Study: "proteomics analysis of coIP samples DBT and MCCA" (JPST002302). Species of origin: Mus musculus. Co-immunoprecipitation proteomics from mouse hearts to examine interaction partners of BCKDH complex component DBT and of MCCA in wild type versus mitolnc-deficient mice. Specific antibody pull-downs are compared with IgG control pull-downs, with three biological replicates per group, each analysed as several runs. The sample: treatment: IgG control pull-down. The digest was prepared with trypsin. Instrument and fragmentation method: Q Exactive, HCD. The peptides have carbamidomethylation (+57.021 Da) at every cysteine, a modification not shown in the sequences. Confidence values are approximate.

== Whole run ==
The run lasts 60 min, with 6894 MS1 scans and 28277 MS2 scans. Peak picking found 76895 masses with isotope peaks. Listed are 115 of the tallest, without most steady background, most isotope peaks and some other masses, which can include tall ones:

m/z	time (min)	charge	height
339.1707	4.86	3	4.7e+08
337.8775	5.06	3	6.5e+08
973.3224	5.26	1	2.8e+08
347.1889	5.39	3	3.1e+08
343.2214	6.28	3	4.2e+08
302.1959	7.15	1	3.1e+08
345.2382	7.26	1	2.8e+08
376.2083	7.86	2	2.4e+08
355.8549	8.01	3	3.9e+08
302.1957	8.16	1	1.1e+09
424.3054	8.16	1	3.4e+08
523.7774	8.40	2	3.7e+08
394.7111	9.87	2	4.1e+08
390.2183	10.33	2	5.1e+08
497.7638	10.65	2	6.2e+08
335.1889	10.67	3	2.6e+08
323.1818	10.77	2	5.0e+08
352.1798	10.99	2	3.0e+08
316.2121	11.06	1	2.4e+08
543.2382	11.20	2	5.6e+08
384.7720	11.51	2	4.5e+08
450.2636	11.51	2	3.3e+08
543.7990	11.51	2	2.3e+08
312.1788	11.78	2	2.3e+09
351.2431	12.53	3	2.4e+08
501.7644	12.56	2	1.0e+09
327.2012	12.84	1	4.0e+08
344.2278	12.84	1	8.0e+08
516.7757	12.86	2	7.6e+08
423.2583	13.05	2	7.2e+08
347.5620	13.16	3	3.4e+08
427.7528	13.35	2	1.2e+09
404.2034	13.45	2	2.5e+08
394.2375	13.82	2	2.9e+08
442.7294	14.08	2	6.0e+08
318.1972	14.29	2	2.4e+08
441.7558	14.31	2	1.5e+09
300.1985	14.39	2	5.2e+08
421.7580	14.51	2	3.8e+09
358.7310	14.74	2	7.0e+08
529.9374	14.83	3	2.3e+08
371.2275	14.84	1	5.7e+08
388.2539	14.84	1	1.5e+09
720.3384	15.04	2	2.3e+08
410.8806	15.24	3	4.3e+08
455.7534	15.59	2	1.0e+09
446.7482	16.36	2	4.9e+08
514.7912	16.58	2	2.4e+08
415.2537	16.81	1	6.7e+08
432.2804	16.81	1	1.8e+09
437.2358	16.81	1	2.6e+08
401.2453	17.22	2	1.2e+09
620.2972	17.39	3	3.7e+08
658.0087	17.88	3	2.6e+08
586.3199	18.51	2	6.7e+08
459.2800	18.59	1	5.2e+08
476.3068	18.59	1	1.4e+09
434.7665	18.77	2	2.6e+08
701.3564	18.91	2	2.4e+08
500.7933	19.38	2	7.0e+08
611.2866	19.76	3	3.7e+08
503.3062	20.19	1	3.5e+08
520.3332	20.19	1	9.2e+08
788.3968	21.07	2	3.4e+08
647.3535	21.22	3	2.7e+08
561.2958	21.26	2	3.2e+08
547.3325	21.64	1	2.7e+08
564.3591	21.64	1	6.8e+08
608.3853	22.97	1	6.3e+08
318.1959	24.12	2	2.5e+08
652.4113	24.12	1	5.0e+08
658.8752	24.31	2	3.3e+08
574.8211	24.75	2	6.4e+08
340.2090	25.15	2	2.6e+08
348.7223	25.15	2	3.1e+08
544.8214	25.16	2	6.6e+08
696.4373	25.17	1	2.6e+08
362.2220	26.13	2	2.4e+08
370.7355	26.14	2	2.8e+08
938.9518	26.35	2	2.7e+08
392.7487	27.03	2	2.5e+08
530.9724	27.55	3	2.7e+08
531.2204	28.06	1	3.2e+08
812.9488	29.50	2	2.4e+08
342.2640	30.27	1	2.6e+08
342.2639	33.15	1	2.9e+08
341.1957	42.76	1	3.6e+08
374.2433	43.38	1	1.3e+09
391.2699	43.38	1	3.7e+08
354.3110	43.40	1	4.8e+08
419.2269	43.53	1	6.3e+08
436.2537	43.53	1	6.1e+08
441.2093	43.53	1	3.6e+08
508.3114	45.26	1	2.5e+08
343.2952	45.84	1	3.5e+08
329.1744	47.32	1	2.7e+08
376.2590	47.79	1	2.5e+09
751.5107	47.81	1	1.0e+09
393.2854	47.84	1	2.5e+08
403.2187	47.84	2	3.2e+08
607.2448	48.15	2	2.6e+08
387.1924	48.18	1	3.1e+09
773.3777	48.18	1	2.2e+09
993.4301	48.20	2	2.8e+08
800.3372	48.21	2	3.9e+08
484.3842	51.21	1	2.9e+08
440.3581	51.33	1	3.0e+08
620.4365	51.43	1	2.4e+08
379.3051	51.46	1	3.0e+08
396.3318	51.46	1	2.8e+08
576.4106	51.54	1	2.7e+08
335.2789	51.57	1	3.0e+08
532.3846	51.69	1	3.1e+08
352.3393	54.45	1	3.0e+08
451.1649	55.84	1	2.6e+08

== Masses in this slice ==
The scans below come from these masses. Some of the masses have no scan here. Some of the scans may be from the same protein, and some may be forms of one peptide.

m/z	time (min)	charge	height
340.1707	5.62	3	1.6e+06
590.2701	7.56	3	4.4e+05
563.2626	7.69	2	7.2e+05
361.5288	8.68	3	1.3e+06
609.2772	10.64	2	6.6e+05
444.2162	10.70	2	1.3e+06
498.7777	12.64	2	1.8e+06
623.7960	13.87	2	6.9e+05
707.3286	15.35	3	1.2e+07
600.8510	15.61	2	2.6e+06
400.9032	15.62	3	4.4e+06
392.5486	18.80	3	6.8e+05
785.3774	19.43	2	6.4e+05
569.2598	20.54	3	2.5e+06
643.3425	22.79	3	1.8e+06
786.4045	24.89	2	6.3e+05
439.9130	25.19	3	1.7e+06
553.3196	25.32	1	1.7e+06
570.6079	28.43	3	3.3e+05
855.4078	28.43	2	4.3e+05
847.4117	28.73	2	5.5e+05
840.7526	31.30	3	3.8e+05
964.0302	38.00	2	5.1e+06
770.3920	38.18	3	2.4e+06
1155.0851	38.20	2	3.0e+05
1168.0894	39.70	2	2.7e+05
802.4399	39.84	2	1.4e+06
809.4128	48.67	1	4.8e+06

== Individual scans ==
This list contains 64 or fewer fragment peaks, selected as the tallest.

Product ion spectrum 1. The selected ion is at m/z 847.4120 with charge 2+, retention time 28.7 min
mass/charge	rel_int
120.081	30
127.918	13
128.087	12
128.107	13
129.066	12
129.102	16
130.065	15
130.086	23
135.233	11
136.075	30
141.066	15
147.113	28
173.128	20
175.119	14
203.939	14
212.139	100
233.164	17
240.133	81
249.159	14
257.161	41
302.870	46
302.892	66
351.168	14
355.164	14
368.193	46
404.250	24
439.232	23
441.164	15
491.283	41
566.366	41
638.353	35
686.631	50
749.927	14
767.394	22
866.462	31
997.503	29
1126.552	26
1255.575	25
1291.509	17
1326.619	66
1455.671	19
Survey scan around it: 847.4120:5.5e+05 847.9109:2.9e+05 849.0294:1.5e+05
Peptide matches: {"[+26.0157]-NVQAEEMVEFSSGLK": 0.85, "something unlisted": 0.15}
Source protein: ATP synthase F(1) complex subunit alpha, mitochondrial (Atp5f1a, Q03265)
Annotated peaks: 120.081 (Imm-F); 129.102 (y1-H2O); 130.086 (y1-NH3); 141.066 (b1); 147.113 (y1); 212.139 (a2); 240.133 (b2); 351.168 (b3-NH3); 368.193 (b3); 404.250 (y4); 439.232 (b4); 491.283 (y5); 638.353 (y6); 767.394 (y7); 866.462 (y8); 997.503 (y9); 1126.552 (y10); 1255.575 (y11); 1326.619 (y12)

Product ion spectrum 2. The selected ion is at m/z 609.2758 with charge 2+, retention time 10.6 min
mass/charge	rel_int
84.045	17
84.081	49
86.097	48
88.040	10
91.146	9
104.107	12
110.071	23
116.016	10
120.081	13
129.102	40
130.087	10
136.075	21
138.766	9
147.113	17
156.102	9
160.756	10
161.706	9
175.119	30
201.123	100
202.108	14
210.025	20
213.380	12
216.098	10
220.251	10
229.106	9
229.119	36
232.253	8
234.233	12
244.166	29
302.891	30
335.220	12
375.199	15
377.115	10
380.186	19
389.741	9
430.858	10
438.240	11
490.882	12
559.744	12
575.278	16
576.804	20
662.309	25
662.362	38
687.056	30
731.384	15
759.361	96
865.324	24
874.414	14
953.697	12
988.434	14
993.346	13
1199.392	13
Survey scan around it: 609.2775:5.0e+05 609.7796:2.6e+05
Peptide matches: {"DIDNPSAEAER as its M+1 isotope": 0.99}
Source protein: Perilipin-1 (Plin1, Q8CGN5)
Annotated peaks: 84.045 (Imm-E-H2O); 86.097 (Imm-L/I); 88.040 (a1); 175.119 (y1); 201.123 (a2); 229.119 (b2); 375.199 (y3); 380.186 (y7^2+); 575.278 (y5); 662.309 (y6); 759.361 (y7); 988.434 (y9)

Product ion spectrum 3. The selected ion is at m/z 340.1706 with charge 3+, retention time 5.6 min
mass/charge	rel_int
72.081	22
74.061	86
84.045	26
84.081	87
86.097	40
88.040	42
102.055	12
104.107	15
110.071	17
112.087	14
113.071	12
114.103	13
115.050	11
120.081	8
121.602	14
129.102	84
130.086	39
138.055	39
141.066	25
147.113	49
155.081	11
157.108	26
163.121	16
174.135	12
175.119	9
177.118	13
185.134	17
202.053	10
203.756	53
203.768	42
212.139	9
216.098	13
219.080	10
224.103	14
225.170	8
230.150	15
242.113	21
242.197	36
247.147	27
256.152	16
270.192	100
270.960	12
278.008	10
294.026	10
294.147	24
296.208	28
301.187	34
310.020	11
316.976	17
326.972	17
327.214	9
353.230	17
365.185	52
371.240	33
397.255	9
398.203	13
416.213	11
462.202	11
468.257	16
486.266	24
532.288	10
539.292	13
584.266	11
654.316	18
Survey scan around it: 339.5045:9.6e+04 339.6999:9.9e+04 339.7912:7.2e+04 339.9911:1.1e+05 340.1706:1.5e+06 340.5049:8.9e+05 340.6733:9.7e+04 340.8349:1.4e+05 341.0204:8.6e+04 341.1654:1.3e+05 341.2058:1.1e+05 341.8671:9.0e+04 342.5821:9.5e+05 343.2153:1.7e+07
Peptide matches: {"RLTDAD[-18.0106]AM[+15.9949]K": 0.40, "RLTD[-18.0106]ADAM[+15.9949]K": 0.35, "RLT[-18.0106]DADAM[+15.9949]K": 0.15}
Source protein: ATP synthase F(1) complex subunit alpha, mitochondrial (Atp5f1a, Q03265)
Annotated peaks (top candidate): 74.061 (y1^2+); 84.081 (Imm-K-NH3); 86.097 (Imm-L/I); 88.040 (Imm-D); 112.087 (Imm-R-NH3); 129.102 (y1-H2O); 130.086 (y1-NH3); 147.113 (y1); 177.118 (b3-H2O^2+); 230.150 (y2-CH4SO); 242.197 (a2); 270.192 (b2); 294.147 (y2); 301.187 (y3-CH4SO); 353.230 (b3-H2O); 365.185 (y3); 371.240 (b3); 398.203 (y4-CH4SO); 462.202 (y4); 468.257 (b4-H2O); 486.266 (b4); 539.292 (b5-H2O); 584.266 (y6-CH4SO); 654.316 (b6)

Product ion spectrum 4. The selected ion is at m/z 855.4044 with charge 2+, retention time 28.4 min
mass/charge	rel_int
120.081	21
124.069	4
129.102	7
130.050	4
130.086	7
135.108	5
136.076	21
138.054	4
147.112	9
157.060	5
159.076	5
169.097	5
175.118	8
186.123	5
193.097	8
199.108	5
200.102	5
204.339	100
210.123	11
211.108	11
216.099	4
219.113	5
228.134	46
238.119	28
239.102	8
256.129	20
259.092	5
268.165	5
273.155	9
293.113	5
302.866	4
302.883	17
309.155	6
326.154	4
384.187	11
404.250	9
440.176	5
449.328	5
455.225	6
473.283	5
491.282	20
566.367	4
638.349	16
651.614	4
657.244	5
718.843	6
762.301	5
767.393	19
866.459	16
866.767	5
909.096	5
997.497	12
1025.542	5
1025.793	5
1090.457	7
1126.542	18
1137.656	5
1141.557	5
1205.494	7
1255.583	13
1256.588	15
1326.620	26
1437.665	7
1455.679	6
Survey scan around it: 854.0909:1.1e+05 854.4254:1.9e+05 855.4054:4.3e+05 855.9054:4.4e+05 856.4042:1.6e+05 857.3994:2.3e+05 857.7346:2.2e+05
Against scan 1, this peptide measures about 15.98 Da heavier. The peaks in common include that scan's y5, y6, y7, y8, y9, y10, y11 and y12. Moved by the same mass: scan 1's b3 to 384.187, b4 to 455.225.
Peptide matches: {"[+42.0106]-NVQAEEMVEFSSGLK": 0.85, "something unlisted": 0.15}
Source protein: ATP synthase F(1) complex subunit alpha, mitochondrial (Atp5f1a, Q03265)
Annotated peaks: 120.081 (Imm-F); 129.102 (y1-H2O); 130.086 (y1-NH3); 147.112 (y1); 157.060 (b1); 200.102 (int. QA); 228.134 (a2); 238.119 (b2-H2O); 239.102 (b2-NH3); 256.129 (b2); 259.092 (int. EE); 384.187 (b3); 404.250 (y4); 455.225 (b4); 491.282 (y5); 638.349 (y6); 718.843 (y13-H2O^2+); 767.393 (y7); 866.459 (y8); 997.497 (y9); 1126.542 (y10); 1255.583 (y11); 1256.588 (y11 isotope); 1326.620 (y12); 1437.665 (y13-NH3)

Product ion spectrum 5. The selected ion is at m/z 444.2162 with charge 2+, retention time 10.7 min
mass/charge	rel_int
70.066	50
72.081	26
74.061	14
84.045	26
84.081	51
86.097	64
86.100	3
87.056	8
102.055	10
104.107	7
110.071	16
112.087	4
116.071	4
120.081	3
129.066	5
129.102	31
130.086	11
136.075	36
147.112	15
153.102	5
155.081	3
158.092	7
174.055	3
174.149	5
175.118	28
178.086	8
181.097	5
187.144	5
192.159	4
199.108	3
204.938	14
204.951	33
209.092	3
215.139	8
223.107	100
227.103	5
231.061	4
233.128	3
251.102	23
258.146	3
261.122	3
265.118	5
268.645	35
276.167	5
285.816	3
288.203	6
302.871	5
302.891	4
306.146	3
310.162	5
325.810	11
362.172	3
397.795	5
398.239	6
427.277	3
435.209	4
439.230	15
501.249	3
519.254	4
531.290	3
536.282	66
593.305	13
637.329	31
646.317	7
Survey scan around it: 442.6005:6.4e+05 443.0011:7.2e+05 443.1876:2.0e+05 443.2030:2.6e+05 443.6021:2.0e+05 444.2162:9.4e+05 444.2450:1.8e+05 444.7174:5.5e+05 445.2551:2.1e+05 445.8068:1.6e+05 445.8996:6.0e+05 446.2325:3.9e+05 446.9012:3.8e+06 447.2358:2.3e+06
Peptide matches: {"SYTPYTR": 0.99}
Source protein: Myocardial zonula adherens protein (Myzap, Q3UIJ9)
Annotated peaks: 70.066 (Imm-P); 74.061 (Imm-T); 112.087 (Imm-R-NH3); 136.075 (Imm-Y); 158.092 (y1-NH3); 175.118 (y1); 181.097 (int. TP-H2O); 199.108 (int. TP); 223.107 (a2); 233.128 (int. PY-CO); 251.102 (b2); 261.122 (int. PY); 265.118 (int. YT); 268.645 (y4^2+); 276.167 (y2); 310.162 (y5-H2O^2+); 362.172 (int. YTP); 435.209 (precursor-H2O^2+); 439.230 (y3); 519.254 (y4-NH3); 536.282 (y4); 637.329 (y5)

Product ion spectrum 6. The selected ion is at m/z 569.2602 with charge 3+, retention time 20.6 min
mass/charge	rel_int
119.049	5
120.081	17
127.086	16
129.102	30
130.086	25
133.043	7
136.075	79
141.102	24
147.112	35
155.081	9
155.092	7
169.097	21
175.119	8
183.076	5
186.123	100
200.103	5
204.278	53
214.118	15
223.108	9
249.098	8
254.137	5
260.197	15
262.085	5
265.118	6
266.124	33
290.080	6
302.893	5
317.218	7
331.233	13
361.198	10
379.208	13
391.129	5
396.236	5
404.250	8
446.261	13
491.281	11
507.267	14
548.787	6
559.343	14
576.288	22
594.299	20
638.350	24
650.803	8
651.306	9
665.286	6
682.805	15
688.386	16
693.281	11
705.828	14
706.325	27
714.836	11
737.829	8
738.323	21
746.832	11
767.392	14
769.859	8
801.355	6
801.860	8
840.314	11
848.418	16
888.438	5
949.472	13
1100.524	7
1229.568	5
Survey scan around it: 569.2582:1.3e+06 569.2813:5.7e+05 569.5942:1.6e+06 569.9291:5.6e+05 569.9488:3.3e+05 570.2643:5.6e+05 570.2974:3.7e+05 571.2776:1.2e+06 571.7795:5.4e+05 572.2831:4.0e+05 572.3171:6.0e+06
Relative to scan 4, the neutral mass is about 4.04 Da lighter. The peaks in common include scan 4's y1, y4, y5, y6 and y7.
Peptide matches: {"NVQAEEM[+15.9949]VEFSSGLK and a sodium ion in place of a proton (+21.982 Da), position not fixed by the fragments": 0.90}
Source protein: ATP synthase F(1) complex subunit alpha, mitochondrial (Atp5f1a, Q03265)
Annotated peaks: 120.081 (Imm-F); 129.102 (y1-H2O); 130.086 (y1-NH3); 147.112 (y1); 186.123 (a2); 214.118 (b2); 260.197 (y2); 317.218 (y3); 404.250 (y4); 491.281 (y5); 638.350 (y6); 650.803 (y12-CH4SO^2+); 651.306 (y12-CH4SO^2+ isotope); 665.286 (a6); 682.805 (y12^2+); 693.281 (b6); 714.836 (y13-CH4SO^2+); 737.829 (y13-H2O^2+); 738.323 (y13-NH3^2+); 746.832 (y13^2+); 767.392 (y7); 840.314 (b7); 1100.524 (y10-CH4SO); 1229.568 (y11-CH4SO)

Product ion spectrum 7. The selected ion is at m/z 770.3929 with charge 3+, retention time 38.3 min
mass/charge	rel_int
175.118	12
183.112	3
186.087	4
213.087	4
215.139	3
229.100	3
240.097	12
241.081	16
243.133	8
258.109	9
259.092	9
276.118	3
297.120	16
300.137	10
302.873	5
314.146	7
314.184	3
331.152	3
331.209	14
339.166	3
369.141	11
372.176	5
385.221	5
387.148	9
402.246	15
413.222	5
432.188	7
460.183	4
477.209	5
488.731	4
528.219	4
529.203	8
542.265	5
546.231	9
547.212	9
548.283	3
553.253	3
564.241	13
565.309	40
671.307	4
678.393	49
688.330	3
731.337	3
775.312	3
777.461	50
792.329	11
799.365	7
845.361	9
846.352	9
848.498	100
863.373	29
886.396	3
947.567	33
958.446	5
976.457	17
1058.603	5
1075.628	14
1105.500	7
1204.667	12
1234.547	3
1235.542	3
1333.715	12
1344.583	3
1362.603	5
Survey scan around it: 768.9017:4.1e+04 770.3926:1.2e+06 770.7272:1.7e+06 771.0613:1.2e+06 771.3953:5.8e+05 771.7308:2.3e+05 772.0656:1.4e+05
Peptide matches: {"QGQYSPMAIEEQVAVIYAGVR": 0.99}
Source protein: ATP synthase F(1) complex subunit alpha, mitochondrial (Atp5f1a, Q03265)
Annotated peaks: 175.118 (y1); 186.087 (b2); 215.139 (int. IE-CO); 229.100 (int. PM); 240.097 (int. EQ-H2O); 241.081 (int. EE-H2O); 243.133 (int. IE); 258.109 (int. EQ); 259.092 (int. EE); 297.120 (b3-NH3); 300.137 (int. PMA); 314.146 (b3); 314.184 (y3-NH3); 331.209 (y3); 372.176 (int. IEE); 385.221 (y4-NH3); 402.246 (y4); 413.222 (int. PMAI); 460.183 (b4-NH3); 477.209 (b4); 542.265 (int. PMAIE); 546.231 (b5-H2O); 547.212 (b5-NH3); 548.283 (y5-NH3); 564.241 (b5); 565.309 (y5); 671.307 (int. PMAIEE); 678.393 (y6); 775.312 (b7-NH3); 777.461 (y7); 792.329 (b7); 845.361 (b8-H2O); 846.352 (b8-NH3); 848.498 (y8); 863.373 (b8); 947.567 (y9); 958.446 (b9-H2O); 976.457 (b9); 1058.603 (y10-NH3); 1075.628 (y10); 1105.500 (b10); 1204.667 (y11); 1234.547 (b11); 1235.542 (b11 isotope); 1333.715 (y12); 1344.583 (b12-H2O); 1362.603 (b12)

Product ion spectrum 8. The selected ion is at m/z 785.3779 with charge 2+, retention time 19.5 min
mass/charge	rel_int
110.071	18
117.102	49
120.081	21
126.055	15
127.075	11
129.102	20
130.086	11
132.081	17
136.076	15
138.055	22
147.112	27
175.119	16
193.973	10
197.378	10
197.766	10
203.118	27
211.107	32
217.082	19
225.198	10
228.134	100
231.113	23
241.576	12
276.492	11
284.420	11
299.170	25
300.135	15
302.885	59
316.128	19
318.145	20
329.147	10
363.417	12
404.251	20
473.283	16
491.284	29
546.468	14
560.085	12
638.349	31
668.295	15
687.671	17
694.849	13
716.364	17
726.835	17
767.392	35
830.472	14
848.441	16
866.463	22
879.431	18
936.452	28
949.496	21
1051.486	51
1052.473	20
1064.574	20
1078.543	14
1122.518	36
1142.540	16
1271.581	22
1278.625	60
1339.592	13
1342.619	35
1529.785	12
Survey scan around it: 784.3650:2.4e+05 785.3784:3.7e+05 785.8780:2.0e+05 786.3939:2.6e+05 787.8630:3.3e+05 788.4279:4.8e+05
Relative to scan 6, the neutral mass is about 136.02 Da lighter. Recurring here: that scan's y1, y4, y5, y6 and y7.
Peptide matches: {"VQAEEM[+15.9949]VEFSSGLK": 0.99}
Source protein: ATP synthase F(1) complex subunit alpha, mitochondrial (Atp5f1a, Q03265)
Annotated peaks: 120.081 (Imm-F); 129.102 (y1-H2O); 130.086 (y1-NH3); 147.112 (y1); 211.107 (b2-NH3); 228.134 (b2); 299.170 (b3); 329.147 (int. QAE); 404.251 (y4); 491.284 (y5); 638.349 (y6); 726.835 (y13-H2O^2+); 767.392 (y7); 866.463 (y8); 949.496 (y9-CH4SO); 1078.543 (y10-CH4SO); 1142.540 (y10); 1271.581 (y11); 1278.625 (y12-CH4SO); 1342.619 (y12)

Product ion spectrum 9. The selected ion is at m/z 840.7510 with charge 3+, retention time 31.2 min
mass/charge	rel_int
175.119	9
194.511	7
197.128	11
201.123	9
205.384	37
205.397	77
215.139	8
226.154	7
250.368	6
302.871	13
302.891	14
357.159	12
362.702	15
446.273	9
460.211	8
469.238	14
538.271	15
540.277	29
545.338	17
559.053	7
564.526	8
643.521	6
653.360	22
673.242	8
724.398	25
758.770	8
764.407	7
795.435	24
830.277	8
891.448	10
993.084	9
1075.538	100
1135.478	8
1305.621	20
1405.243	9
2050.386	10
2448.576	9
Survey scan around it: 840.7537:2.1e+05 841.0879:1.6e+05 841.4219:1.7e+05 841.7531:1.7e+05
Peptide matches: {"[+26.0157]-VASGQALAAFCLTEPSSGSDVASIR": 0.85, "something unlisted": 0.15}
Source protein: Very long-chain specific acyl-CoA dehydrogenase, mitochondrial (Acadvl, P50544)
Annotated peaks: 175.119 (y1); 197.128 (b2); 201.123 (int. SI); 215.139 (int. LT); 446.273 (y4); 469.238 (b5); 538.271 (y11^2+); 540.277 (b6); 545.338 (y5); 653.360 (b7); 724.398 (b8); 795.435 (b9); 891.448 (y9); 1075.538 (y11); 1305.621 (y13)

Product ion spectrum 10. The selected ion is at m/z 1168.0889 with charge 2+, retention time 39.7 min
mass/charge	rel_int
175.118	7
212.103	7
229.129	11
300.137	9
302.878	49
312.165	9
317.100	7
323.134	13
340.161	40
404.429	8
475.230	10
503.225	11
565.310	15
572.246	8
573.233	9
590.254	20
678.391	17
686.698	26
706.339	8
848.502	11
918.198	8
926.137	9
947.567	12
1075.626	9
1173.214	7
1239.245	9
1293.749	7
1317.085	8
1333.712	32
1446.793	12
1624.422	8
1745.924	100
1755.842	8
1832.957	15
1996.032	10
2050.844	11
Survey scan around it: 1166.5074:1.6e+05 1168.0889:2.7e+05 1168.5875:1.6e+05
Against scan 7, the neutral mass is about 26.01 Da heavier. Recurring here: scan 7's y1, y5, y6, y8, y9, y10 and y12. Moved by the same mass: scan 7's b3 to 340.161, b4 to 503.225, b5 to 590.254.
Peptide matches: {"[+26.0157]-QGQYSPMAIEEQVAVIYAGVR": 0.85, "something unlisted": 0.15}
Source protein: ATP synthase F(1) complex subunit alpha, mitochondrial (Atp5f1a, Q03265)
Annotated peaks: 175.118 (y1); 212.103 (b2); 300.137 (int. PMA); 312.165 (a3); 323.134 (b3-NH3); 340.161 (b3); 475.230 (a4); 503.225 (b4); 565.310 (y5); 572.246 (b5-H2O); 573.233 (b5-NH3); 590.254 (b5); 678.391 (y6); 848.502 (y8); 947.567 (y9); 1075.626 (y10); 1333.712 (y12); 1446.793 (y13); 1745.924 (y16); 1832.957 (y17); 1996.032 (y18)

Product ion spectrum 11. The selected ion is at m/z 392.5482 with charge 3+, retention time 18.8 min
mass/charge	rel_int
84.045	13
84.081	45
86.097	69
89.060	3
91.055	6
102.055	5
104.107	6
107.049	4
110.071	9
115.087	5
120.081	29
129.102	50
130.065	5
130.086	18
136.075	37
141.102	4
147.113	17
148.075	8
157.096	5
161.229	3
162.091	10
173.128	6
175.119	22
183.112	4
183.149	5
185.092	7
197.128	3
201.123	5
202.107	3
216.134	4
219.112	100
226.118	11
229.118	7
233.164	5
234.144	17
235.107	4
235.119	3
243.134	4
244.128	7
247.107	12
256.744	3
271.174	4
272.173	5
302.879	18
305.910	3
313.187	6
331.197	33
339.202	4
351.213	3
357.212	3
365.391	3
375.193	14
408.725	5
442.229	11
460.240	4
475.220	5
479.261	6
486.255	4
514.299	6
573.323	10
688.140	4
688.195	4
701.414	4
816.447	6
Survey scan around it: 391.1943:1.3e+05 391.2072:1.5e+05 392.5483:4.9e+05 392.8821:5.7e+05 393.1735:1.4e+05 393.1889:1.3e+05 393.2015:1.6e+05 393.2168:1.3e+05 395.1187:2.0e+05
Peptide matches: {"[+26.0157]-GYLDKLEPSK": 0.85, "something unlisted": 0.15}
Source protein: ATP synthase F(1) complex subunit alpha, mitochondrial (Atp5f1a, Q03265)
Annotated peaks: 84.045 (b1); 84.081 (Imm-K-NH3); 86.097 (Imm-L/I); 102.055 (Imm-E); 129.102 (y1-H2O); 130.086 (y1-NH3); 136.075 (Imm-Y); 147.113 (y1); 157.096 (y3-H2O^2+); 185.092 (int. PS); 201.123 (int. LD-CO); 216.134 (y2-H2O); 219.112 (a2); 229.118 (int. LD); 234.144 (y2); 243.134 (int. LE); 244.128 (int. DK); 247.107 (b2); 313.187 (y3-H2O); 331.197 (y3); 351.213 (y6^2+); 357.212 (int. LDK); 408.725 (y7^2+); 442.229 (y4-H2O); 460.240 (y4); 475.220 (b4); 486.255 (int. DKLE); 573.323 (y5); 701.414 (y6); 816.447 (y7)

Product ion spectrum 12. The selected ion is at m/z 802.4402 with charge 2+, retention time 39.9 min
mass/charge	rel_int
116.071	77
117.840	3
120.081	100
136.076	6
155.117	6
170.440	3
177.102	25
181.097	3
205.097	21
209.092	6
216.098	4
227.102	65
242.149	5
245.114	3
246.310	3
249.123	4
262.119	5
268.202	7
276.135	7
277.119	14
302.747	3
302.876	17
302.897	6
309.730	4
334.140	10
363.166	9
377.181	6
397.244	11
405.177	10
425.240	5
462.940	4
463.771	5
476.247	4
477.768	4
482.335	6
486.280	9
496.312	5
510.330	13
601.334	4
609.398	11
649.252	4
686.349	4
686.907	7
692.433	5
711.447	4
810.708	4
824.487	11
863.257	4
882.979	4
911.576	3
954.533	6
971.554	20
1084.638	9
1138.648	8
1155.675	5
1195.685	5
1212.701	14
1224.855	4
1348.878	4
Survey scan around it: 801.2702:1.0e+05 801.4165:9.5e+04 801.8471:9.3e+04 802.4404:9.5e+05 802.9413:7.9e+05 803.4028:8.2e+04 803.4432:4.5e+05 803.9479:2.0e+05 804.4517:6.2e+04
Peptide matches: {"[+26.0157]-LKEIVTNFLAGFEP": 0.85, "something unlisted": 0.15}
Source protein: ATP synthase F(1) complex subunit alpha, mitochondrial (Atp5f1a, Q03265)
Annotated peaks: 116.071 (y1); 120.081 (Imm-F); 177.102 (int. GF-CO); 205.097 (int. GF); 216.098 (int. TN); 227.102 (y2-H2O); 242.149 (int. LAG); 245.114 (y2); 249.123 (int. FE-CO); 262.119 (int. NF); 268.202 (b2); 276.135 (int. AGF); 277.119 (int. FE); 334.140 (int. GFE); 363.166 (int. TNF); 397.244 (b3); 405.177 (int. AGFE); 476.247 (int. TNFL); 477.768 (b8-NH3^2+); 482.335 (a4); 486.280 (b8^2+); 510.330 (b4); 609.398 (b5); 692.433 (b6-H2O); 824.487 (b7); 954.533 (b8-NH3); 971.554 (b8); 1084.638 (b9); 1138.648 (b10-NH3); 1155.675 (b10); 1212.701 (b11)

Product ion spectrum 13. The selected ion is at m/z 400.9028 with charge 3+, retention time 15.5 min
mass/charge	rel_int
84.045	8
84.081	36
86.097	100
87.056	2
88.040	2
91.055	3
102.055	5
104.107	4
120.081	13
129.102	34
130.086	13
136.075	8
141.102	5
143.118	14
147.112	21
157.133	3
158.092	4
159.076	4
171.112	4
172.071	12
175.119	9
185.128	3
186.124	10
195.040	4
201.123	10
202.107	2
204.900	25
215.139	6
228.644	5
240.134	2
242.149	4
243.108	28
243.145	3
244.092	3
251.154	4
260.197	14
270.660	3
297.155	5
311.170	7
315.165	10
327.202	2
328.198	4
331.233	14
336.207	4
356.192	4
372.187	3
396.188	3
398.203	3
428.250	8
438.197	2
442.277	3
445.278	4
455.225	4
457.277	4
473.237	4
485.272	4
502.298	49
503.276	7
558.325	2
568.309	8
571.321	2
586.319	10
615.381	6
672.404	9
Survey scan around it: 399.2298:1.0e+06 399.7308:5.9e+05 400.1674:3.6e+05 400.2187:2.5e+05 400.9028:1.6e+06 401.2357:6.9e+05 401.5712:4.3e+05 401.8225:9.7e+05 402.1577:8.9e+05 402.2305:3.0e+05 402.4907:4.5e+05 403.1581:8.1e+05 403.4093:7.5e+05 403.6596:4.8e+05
Peptide matches: {"GKELTGLGNALK": 0.99}
Source protein: Very long-chain specific acyl-CoA dehydrogenase, mitochondrial (Acadvl, P50544)
Annotated peaks: 84.045 (Imm-E-H2O); 84.081 (Imm-K-NH3); 86.097 (Imm-L/I); 87.056 (Imm-N); 102.055 (Imm-E); 129.102 (y1-H2O); 130.086 (y1-NH3); 143.118 (int. GL-CO); 147.112 (y1); 157.133 (int. AL-CO); 159.076 (int. TG); 171.112 (int. GL); 172.071 (int. GN); 185.128 (int. AL); 186.124 (b2); 215.139 (int. LT); 243.108 (int. GNA); 260.197 (y2); 297.155 (b3-H2O); 315.165 (b3); 331.233 (y3); 356.192 (int. LGNA); 428.250 (b4); 445.278 (y4); 485.272 (y5-NH3); 502.298 (y5); 558.325 (a6); 568.309 (b6-H2O); 586.319 (b6); 615.381 (y6); 672.404 (y7)

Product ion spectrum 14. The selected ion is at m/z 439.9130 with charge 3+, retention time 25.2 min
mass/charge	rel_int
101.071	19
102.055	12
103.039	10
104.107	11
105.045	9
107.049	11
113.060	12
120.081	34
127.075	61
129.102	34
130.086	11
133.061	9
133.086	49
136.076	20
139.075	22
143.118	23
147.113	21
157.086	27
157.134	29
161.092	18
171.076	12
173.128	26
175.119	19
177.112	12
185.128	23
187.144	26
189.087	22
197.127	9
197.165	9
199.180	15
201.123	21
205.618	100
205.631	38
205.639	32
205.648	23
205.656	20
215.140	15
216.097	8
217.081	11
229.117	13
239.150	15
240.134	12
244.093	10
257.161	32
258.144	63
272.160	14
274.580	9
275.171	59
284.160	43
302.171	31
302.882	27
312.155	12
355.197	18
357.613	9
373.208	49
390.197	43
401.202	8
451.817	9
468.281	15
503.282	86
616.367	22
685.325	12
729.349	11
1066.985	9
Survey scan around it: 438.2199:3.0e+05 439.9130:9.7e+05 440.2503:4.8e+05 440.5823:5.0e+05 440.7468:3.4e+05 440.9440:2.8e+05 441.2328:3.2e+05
Peptide matches: {"TSIAIDTIIN[+0.9840]QK": 0.99}
Source protein: ATP synthase F(1) complex subunit alpha, mitochondrial (Atp5f1a, Q03265)
Annotated peaks: 101.071 (Imm-Q); 129.102 (y1-H2O); 130.086 (y1-NH3); 147.113 (y1); 161.092 (a2); 171.076 (b2-H2O); 189.087 (b2); 257.161 (y2-H2O); 258.144 (y2-NH3); 272.160 (int. SIA); 275.171 (y2); 284.160 (b3-H2O); 302.171 (b3); 355.197 (b4-H2O); 373.208 (b4); 390.197 (y3); 401.202 (int. AIDT); 468.281 (b5-H2O); 503.282 (y4); 616.367 (y5)

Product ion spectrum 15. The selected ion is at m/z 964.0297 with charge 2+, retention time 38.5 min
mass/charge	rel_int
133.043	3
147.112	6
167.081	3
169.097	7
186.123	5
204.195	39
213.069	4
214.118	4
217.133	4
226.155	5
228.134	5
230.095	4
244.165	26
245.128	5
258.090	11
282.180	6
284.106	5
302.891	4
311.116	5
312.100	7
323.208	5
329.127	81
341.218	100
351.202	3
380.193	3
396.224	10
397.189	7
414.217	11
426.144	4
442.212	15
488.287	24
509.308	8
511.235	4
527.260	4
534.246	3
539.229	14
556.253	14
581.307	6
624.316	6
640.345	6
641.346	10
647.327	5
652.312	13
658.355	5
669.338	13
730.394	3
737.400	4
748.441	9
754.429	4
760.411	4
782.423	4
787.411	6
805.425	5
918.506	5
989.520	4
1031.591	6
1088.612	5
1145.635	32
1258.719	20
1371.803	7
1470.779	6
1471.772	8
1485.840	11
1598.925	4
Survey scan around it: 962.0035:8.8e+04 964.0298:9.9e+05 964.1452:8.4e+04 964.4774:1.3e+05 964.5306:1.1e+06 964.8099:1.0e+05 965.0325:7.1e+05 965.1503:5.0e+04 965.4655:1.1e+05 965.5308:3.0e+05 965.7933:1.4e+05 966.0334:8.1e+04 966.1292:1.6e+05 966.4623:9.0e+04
Peptide matches: {"CPALNLLGGPSVFIFPPK": 0.75, "something unlisted": 0.25}
Annotated peaks: 133.043 (a1); 147.112 (y1); 169.097 (int. PA); 217.133 (int. FP-CO); 226.155 (y2-H2O); 228.134 (int. LN); 230.095 (a2); 244.165 (y2); 245.128 (int. FP); 258.090 (b2); 282.180 (int. PAL); 311.116 (b3-H2O); 323.208 (y3-H2O); 329.127 (b3); 341.218 (y3); 396.224 (int. PALN); 414.217 (a4); 442.212 (b4); 488.287 (y4); 509.308 (int. PALNL); 539.229 (b5-NH3); 556.253 (b5); 641.346 (a6); 652.312 (b6-NH3); 669.338 (b6); 748.441 (y6); 754.429 (a7); 782.423 (b7); 1031.591 (y9); 1088.612 (y10); 1145.635 (y11); 1258.719 (y12); 1371.803 (y13); 1485.840 (y14); 1598.925 (y15)

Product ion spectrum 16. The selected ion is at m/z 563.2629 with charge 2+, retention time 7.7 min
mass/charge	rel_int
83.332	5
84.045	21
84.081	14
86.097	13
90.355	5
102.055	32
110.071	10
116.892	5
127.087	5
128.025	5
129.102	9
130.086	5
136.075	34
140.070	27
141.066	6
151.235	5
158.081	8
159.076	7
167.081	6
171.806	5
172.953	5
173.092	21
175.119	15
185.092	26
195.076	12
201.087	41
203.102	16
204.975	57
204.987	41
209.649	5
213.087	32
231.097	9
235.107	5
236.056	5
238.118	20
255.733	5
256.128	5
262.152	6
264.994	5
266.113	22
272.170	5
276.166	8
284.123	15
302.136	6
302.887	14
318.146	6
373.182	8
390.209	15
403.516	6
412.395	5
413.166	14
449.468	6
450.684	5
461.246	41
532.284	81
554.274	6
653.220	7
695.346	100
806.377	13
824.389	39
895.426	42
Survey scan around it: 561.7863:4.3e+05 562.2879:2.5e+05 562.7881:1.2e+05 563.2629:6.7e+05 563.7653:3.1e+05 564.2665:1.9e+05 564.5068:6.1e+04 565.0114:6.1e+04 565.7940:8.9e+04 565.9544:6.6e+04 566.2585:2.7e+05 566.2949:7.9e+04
Peptide matches: {"ETAEYAANTR": 0.99}
Source protein: Perilipin-1 (Plin1, Q8CGN5)
Annotated peaks: 84.045 (Imm-E-H2O); 102.055 (a1); 136.075 (Imm-Y); 173.092 (int. TA); 175.119 (y1); 201.087 (int. AE); 203.102 (a2); 213.087 (b2-H2O); 231.097 (b2); 235.107 (int. YA); 276.166 (y2); 284.123 (b3-H2O); 302.136 (b3); 373.182 (y3-NH3); 390.209 (y3); 413.166 (b4-H2O); 461.246 (y4); 532.284 (y5); 695.346 (y6); 806.377 (y7-H2O); 824.389 (y7); 895.426 (y8)

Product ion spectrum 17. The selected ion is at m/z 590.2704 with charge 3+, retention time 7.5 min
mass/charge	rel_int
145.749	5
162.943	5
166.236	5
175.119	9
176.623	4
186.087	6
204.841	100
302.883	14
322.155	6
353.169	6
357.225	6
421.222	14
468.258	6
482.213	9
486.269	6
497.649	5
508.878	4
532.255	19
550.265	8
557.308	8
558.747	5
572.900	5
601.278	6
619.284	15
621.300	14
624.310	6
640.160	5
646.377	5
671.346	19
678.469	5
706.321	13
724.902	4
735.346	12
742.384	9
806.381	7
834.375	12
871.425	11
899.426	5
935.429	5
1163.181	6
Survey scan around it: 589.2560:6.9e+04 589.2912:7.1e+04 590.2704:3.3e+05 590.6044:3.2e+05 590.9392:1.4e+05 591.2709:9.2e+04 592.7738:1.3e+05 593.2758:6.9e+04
Peptide matches: {"M[+15.9949]RVESSQEANAEVM[+15.9949]R": 0.99}
Source protein: Myocardial zonula adherens protein (Myzap, Q3UIJ9)
Annotated peaks: 175.119 (y1); 322.155 (y2); 357.225 (y3-CH4SO); 421.222 (y3); 468.258 (b4-CH4SO); 482.213 (b8^2+); 486.269 (y4-CH4SO); 532.255 (b4); 550.265 (y4); 557.308 (y5-CH4SO); 601.278 (b5-H2O); 619.284 (b5); 621.300 (y5); 671.346 (y6-CH4SO); 706.321 (b6); 735.346 (y6); 742.384 (y7-CH4SO); 806.381 (y7); 834.375 (b7); 871.425 (y8-CH4SO); 899.426 (b8-CH4SO); 935.429 (y8)

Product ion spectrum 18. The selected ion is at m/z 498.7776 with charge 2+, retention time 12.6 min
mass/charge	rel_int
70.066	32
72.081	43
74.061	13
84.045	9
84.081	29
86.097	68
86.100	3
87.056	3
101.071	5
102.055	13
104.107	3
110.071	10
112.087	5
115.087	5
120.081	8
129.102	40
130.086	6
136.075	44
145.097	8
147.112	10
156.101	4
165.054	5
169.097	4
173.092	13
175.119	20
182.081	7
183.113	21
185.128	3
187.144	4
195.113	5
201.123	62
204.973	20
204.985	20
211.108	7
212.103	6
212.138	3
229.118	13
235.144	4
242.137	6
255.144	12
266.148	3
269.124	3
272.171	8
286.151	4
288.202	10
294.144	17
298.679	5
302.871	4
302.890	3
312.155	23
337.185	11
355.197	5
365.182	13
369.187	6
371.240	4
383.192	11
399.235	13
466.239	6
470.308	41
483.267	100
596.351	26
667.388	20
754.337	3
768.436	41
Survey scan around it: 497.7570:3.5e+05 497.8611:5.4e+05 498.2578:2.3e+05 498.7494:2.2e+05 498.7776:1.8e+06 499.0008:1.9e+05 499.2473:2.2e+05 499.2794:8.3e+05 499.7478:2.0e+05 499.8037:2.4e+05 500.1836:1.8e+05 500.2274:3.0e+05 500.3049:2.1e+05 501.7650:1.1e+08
Peptide matches: {"EVTALPNPR": 0.99}
Source protein: Perilipin-1 (Plin1, Q8CGN5)
Annotated peaks: 70.066 (Imm-P); 72.081 (Imm-V); 74.061 (Imm-T); 84.045 (Imm-E-H2O); 86.097 (Imm-L/I); 87.056 (Imm-N); 102.055 (a1); 112.087 (Imm-R-NH3); 145.097 (int. TA-CO); 173.092 (int. TA); 175.119 (y1); 185.128 (int. AL); 201.123 (a2); 211.108 (b2-H2O); 212.103 (int. PN); 229.118 (b2); 242.137 (y4^2+); 255.144 (y2-NH3); 272.171 (y2); 298.679 (y5^2+); 312.155 (b3-H2O); 369.187 (y3-NH3); 383.192 (b4-H2O); 466.239 (y4-NH3); 483.267 (y4); 596.351 (y5); 667.388 (y6); 768.436 (y7)

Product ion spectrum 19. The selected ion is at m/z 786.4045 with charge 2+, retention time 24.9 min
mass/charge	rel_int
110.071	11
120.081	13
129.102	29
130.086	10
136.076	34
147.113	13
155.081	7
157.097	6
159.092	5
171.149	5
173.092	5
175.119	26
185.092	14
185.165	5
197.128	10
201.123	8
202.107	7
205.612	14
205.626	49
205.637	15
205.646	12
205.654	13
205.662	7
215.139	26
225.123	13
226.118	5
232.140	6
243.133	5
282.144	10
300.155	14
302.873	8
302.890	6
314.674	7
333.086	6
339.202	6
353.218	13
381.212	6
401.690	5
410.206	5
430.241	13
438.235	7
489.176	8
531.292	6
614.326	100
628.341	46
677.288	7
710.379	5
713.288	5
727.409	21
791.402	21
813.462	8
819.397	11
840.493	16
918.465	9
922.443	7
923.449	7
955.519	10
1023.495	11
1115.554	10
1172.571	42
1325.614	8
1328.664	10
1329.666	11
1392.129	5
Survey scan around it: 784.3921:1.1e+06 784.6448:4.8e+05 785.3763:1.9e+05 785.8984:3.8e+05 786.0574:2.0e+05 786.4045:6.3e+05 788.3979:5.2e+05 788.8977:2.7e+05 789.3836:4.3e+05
Peptide matches: {"EIGVGCDLLPSPTGR as its M+1 isotope": 0.99}
Source protein: Myocardial zonula adherens protein (Myzap, Q3UIJ9)
Annotated peaks: 129.102 (int. GV-CO); 157.097 (int. GV); 175.119 (y1); 185.092 (int. PS); 215.139 (a2); 225.123 (b2-H2O); 232.140 (y2); 243.133 (b2); 282.144 (b3-H2O); 300.155 (b3); 333.086 (int. GCD); 381.212 (b4-H2O); 430.241 (y4); 438.235 (b5-H2O); 614.326 (y6); 710.379 (y7-NH3); 713.288 (b7-H2O); 727.409 (y7); 840.493 (y8); 955.519 (y9); 1115.554 (y10); 1172.571 (y11); 1328.664 (y13); 1329.666 (y13 isotope)

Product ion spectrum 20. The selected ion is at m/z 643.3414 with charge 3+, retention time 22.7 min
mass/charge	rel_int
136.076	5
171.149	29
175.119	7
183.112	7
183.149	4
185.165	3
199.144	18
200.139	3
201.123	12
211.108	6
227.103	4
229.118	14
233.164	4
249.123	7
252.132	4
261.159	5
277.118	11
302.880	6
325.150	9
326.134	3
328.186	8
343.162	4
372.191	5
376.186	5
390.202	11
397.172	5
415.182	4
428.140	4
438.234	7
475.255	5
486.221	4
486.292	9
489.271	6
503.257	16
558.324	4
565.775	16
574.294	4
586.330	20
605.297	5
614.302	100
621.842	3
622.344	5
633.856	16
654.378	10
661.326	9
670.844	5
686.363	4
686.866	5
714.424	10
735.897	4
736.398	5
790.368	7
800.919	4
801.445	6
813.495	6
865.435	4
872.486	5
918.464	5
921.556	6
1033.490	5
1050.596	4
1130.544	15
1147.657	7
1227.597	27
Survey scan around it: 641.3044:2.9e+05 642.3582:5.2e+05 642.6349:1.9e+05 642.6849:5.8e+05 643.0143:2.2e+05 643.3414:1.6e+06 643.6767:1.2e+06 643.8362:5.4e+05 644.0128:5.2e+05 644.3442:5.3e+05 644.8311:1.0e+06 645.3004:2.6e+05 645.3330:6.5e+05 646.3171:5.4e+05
Peptide matches: {"VVEFLLPPDKESAPSSGR": 0.99}
Source protein: Perilipin-1 (Plin1, Q8CGN5)
Annotated peaks: 171.149 (a2); 175.119 (y1); 199.144 (b2); 201.123 (int. VE-CO); 211.108 (int. VE-H2O); 229.118 (int. VE); 233.164 (int. FL-CO); 249.123 (int. EF-CO); 252.132 (y5^2+); 261.159 (int. FL); 277.118 (int. EF); 328.186 (b3); 343.162 (int. SAPS); 372.191 (int. EFL-H2O); 376.186 (int. VEF); 390.202 (int. EFL); 438.234 (int. PPDK); 475.255 (b4); 489.271 (int. VEFL); 503.257 (y5); 565.775 (y11^2+); 574.294 (y6); 605.297 (y12-H2O^2+); 614.302 (y12^2+); 661.326 (y7); 670.844 (y13^2+); 790.368 (y8); 800.919 (y15^2+); 865.435 (y16^2+); 918.464 (y9); 1033.490 (y10); 1130.544 (y11); 1227.597 (y12)

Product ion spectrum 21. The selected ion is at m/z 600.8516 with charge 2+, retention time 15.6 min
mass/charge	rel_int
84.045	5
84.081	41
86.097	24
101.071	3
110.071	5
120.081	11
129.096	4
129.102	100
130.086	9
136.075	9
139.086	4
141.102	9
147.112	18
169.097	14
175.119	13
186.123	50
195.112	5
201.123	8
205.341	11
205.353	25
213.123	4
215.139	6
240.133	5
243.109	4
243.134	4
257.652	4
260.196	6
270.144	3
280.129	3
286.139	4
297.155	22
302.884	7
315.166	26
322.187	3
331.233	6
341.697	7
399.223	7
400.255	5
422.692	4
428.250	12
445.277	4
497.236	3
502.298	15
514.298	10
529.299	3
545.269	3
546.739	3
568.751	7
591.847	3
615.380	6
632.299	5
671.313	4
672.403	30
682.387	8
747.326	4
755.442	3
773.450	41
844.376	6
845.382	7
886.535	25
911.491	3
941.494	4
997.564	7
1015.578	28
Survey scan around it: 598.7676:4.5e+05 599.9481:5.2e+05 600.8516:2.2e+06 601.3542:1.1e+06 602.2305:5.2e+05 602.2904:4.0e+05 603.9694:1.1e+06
The same neutral mass as scan 13, in a different charge state and at about the same time. Shared peaks include that scan's b4, y1, y2, y3, y4, y5, y6 and y7.
Peptide matches: {"GKELTGLGNALK": 0.99}
Source protein: Very long-chain specific acyl-CoA dehydrogenase, mitochondrial (Acadvl, P50544)
Annotated peaks: 84.045 (Imm-E-H2O); 84.081 (Imm-K-NH3); 86.097 (Imm-L/I); 129.102 (y1-H2O); 130.086 (y1-NH3); 147.112 (y1); 169.097 (b2-NH3); 186.123 (b2); 215.139 (int. LT); 243.109 (int. GNA); 243.134 (int. EL); 260.196 (y2); 297.155 (b3-H2O); 315.166 (b3); 331.233 (y3); 400.255 (a4); 428.250 (b4); 445.277 (y4); 502.298 (y5); 529.299 (b5); 591.847 (precursor-H2O^2+); 615.380 (y6); 672.403 (y7); 755.442 (y8-H2O); 773.450 (y8); 886.535 (y9); 997.564 (y10-H2O); 1015.578 (y10)

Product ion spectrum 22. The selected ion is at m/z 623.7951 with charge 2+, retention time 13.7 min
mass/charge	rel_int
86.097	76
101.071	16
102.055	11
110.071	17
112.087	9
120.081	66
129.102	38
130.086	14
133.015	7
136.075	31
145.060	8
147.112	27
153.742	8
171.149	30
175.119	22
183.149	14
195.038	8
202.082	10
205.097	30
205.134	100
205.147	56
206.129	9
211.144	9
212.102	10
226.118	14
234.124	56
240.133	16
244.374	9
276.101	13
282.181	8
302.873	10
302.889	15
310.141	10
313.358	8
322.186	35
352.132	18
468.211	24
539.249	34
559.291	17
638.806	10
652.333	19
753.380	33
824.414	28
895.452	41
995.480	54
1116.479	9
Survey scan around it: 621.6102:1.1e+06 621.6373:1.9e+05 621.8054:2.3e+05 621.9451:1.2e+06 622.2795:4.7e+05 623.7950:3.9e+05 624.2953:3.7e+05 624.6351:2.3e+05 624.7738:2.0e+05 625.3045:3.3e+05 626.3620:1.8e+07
Peptide matches: {"FGM[+15.9949]AATLAGTM[+31.9898]K": 0.90}
Source protein: Very long-chain specific acyl-CoA dehydrogenase, mitochondrial (Acadvl, P50544)
Annotated peaks: 86.097 (Imm-L/I); 120.081 (Imm-F); 129.102 (y1-H2O); 130.086 (y1-NH3); 147.112 (y1); 205.097 (b2); 276.101 (int. GM[+15.9949]A); 310.141 (y2); 352.132 (b3); 468.211 (y4); 539.249 (y5); 652.333 (y6); 753.380 (y7); 824.414 (y8); 895.452 (y9)

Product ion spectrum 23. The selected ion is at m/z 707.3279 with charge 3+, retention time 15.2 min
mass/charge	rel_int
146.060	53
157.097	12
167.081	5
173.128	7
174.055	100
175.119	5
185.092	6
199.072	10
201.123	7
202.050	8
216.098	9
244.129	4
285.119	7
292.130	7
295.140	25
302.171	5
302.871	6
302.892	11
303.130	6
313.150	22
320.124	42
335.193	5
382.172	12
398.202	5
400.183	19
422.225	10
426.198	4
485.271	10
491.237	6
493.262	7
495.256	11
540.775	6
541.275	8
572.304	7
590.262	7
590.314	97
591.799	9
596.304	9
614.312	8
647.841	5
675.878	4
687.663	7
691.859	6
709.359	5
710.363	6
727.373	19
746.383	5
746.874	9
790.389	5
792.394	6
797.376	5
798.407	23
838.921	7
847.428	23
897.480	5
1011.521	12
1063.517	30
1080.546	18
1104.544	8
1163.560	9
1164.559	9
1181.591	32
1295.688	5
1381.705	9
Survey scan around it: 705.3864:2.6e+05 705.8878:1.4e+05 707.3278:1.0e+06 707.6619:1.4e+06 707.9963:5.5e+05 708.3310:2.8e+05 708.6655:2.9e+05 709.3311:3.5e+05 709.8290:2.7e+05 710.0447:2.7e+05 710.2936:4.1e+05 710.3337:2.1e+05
Peptide matches: unknown

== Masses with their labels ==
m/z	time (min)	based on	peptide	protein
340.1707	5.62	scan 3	RLTDAD[-18.0106]AM[+15.9949]K (site uncertain)	Atp5f1a
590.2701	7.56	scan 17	M[+15.9949]RVESSQEANAEVM[+15.9949]R	Myzap
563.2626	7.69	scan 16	ETAEYAANTR	Plin1
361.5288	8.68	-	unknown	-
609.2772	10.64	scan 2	DIDNPSAEAER as its M+1 isotope	Plin1
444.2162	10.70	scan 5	SYTPYTR	Myzap
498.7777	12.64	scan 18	EVTALPNPR	Plin1
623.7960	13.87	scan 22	FGM[+15.9949]AATLAGTM[+31.9898]K	Acadvl
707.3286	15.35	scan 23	unknown	-
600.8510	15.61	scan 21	GKELTGLGNALK	Acadvl
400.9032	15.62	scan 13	GKELTGLGNALK	Acadvl
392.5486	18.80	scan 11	[+26.0157]-GYLDKLEPSK	Atp5f1a
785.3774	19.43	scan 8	VQAEEM[+15.9949]VEFSSGLK	Atp5f1a
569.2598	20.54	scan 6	NVQAEEM[+15.9949]VEFSSGLK with a sodium ion in place of a proton (+21.982 Da) (unlocalised)	Atp5f1a
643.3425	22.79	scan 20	VVEFLLPPDKESAPSSGR	Plin1
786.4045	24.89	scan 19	EIGVGCDLLPSPTGR as its M+1 isotope	Myzap
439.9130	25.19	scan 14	TSIAIDTIIN[+0.9840]QK	Atp5f1a
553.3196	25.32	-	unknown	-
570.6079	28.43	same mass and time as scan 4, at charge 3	[+42.0106]-NVQAEEMVEFSSGLK	Atp5f1a
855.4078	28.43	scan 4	[+42.0106]-NVQAEEMVEFSSGLK	Atp5f1a
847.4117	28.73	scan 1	[+26.0157]-NVQAEEMVEFSSGLK	Atp5f1a
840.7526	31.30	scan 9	[+26.0157]-VASGQALAAFCLTEPSSGSDVASIR	Acadvl
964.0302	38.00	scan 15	CPALNLLGGPSVFIFPPK (uncertain)	-
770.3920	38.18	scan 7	QGQYSPMAIEEQVAVIYAGVR	Atp5f1a
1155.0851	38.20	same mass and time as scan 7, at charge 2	QGQYSPMAIEEQVAVIYAGVR	Atp5f1a
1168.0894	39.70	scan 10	[+26.0157]-QGQYSPMAIEEQVAVIYAGVR	Atp5f1a
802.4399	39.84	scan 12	[+26.0157]-LKEIVTNFLAGFEP	Atp5f1a
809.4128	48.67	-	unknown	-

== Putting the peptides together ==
- Scans 1, 3, 4, 6, 7, 8, 10, 11, 12 and 14: 7 peptides of ATP synthase F(1) complex subunit alpha, mitochondrial (Atp5f1a, Q03265). These scans cover residues 89-103, 219-230, 262-270, 473-503 and 540-553 of its 553 residues.
- Scans 2, 16, 18 and 20: 4 peptides of Perilipin-1 (Plin1, Q8CGN5). These scans cover residues 159-168, 187-204, 323-331 and 420-430 of its 517 residues.
- Scans 5, 17 and 19: 3 peptides of Myocardial zonula adherens protein (Myzap, Q3UIJ9). These scans cover residues 225-239, 425-439 and 449-455 of its 466 residues.
- Scans 9, 13, 21 and 22: 3 peptides of Very long-chain specific acyl-CoA dehydrogenase, mitochondrial (Acadvl, P50544). These scans cover residues 206-230, 343-354 and 482-493 of its 656 residues.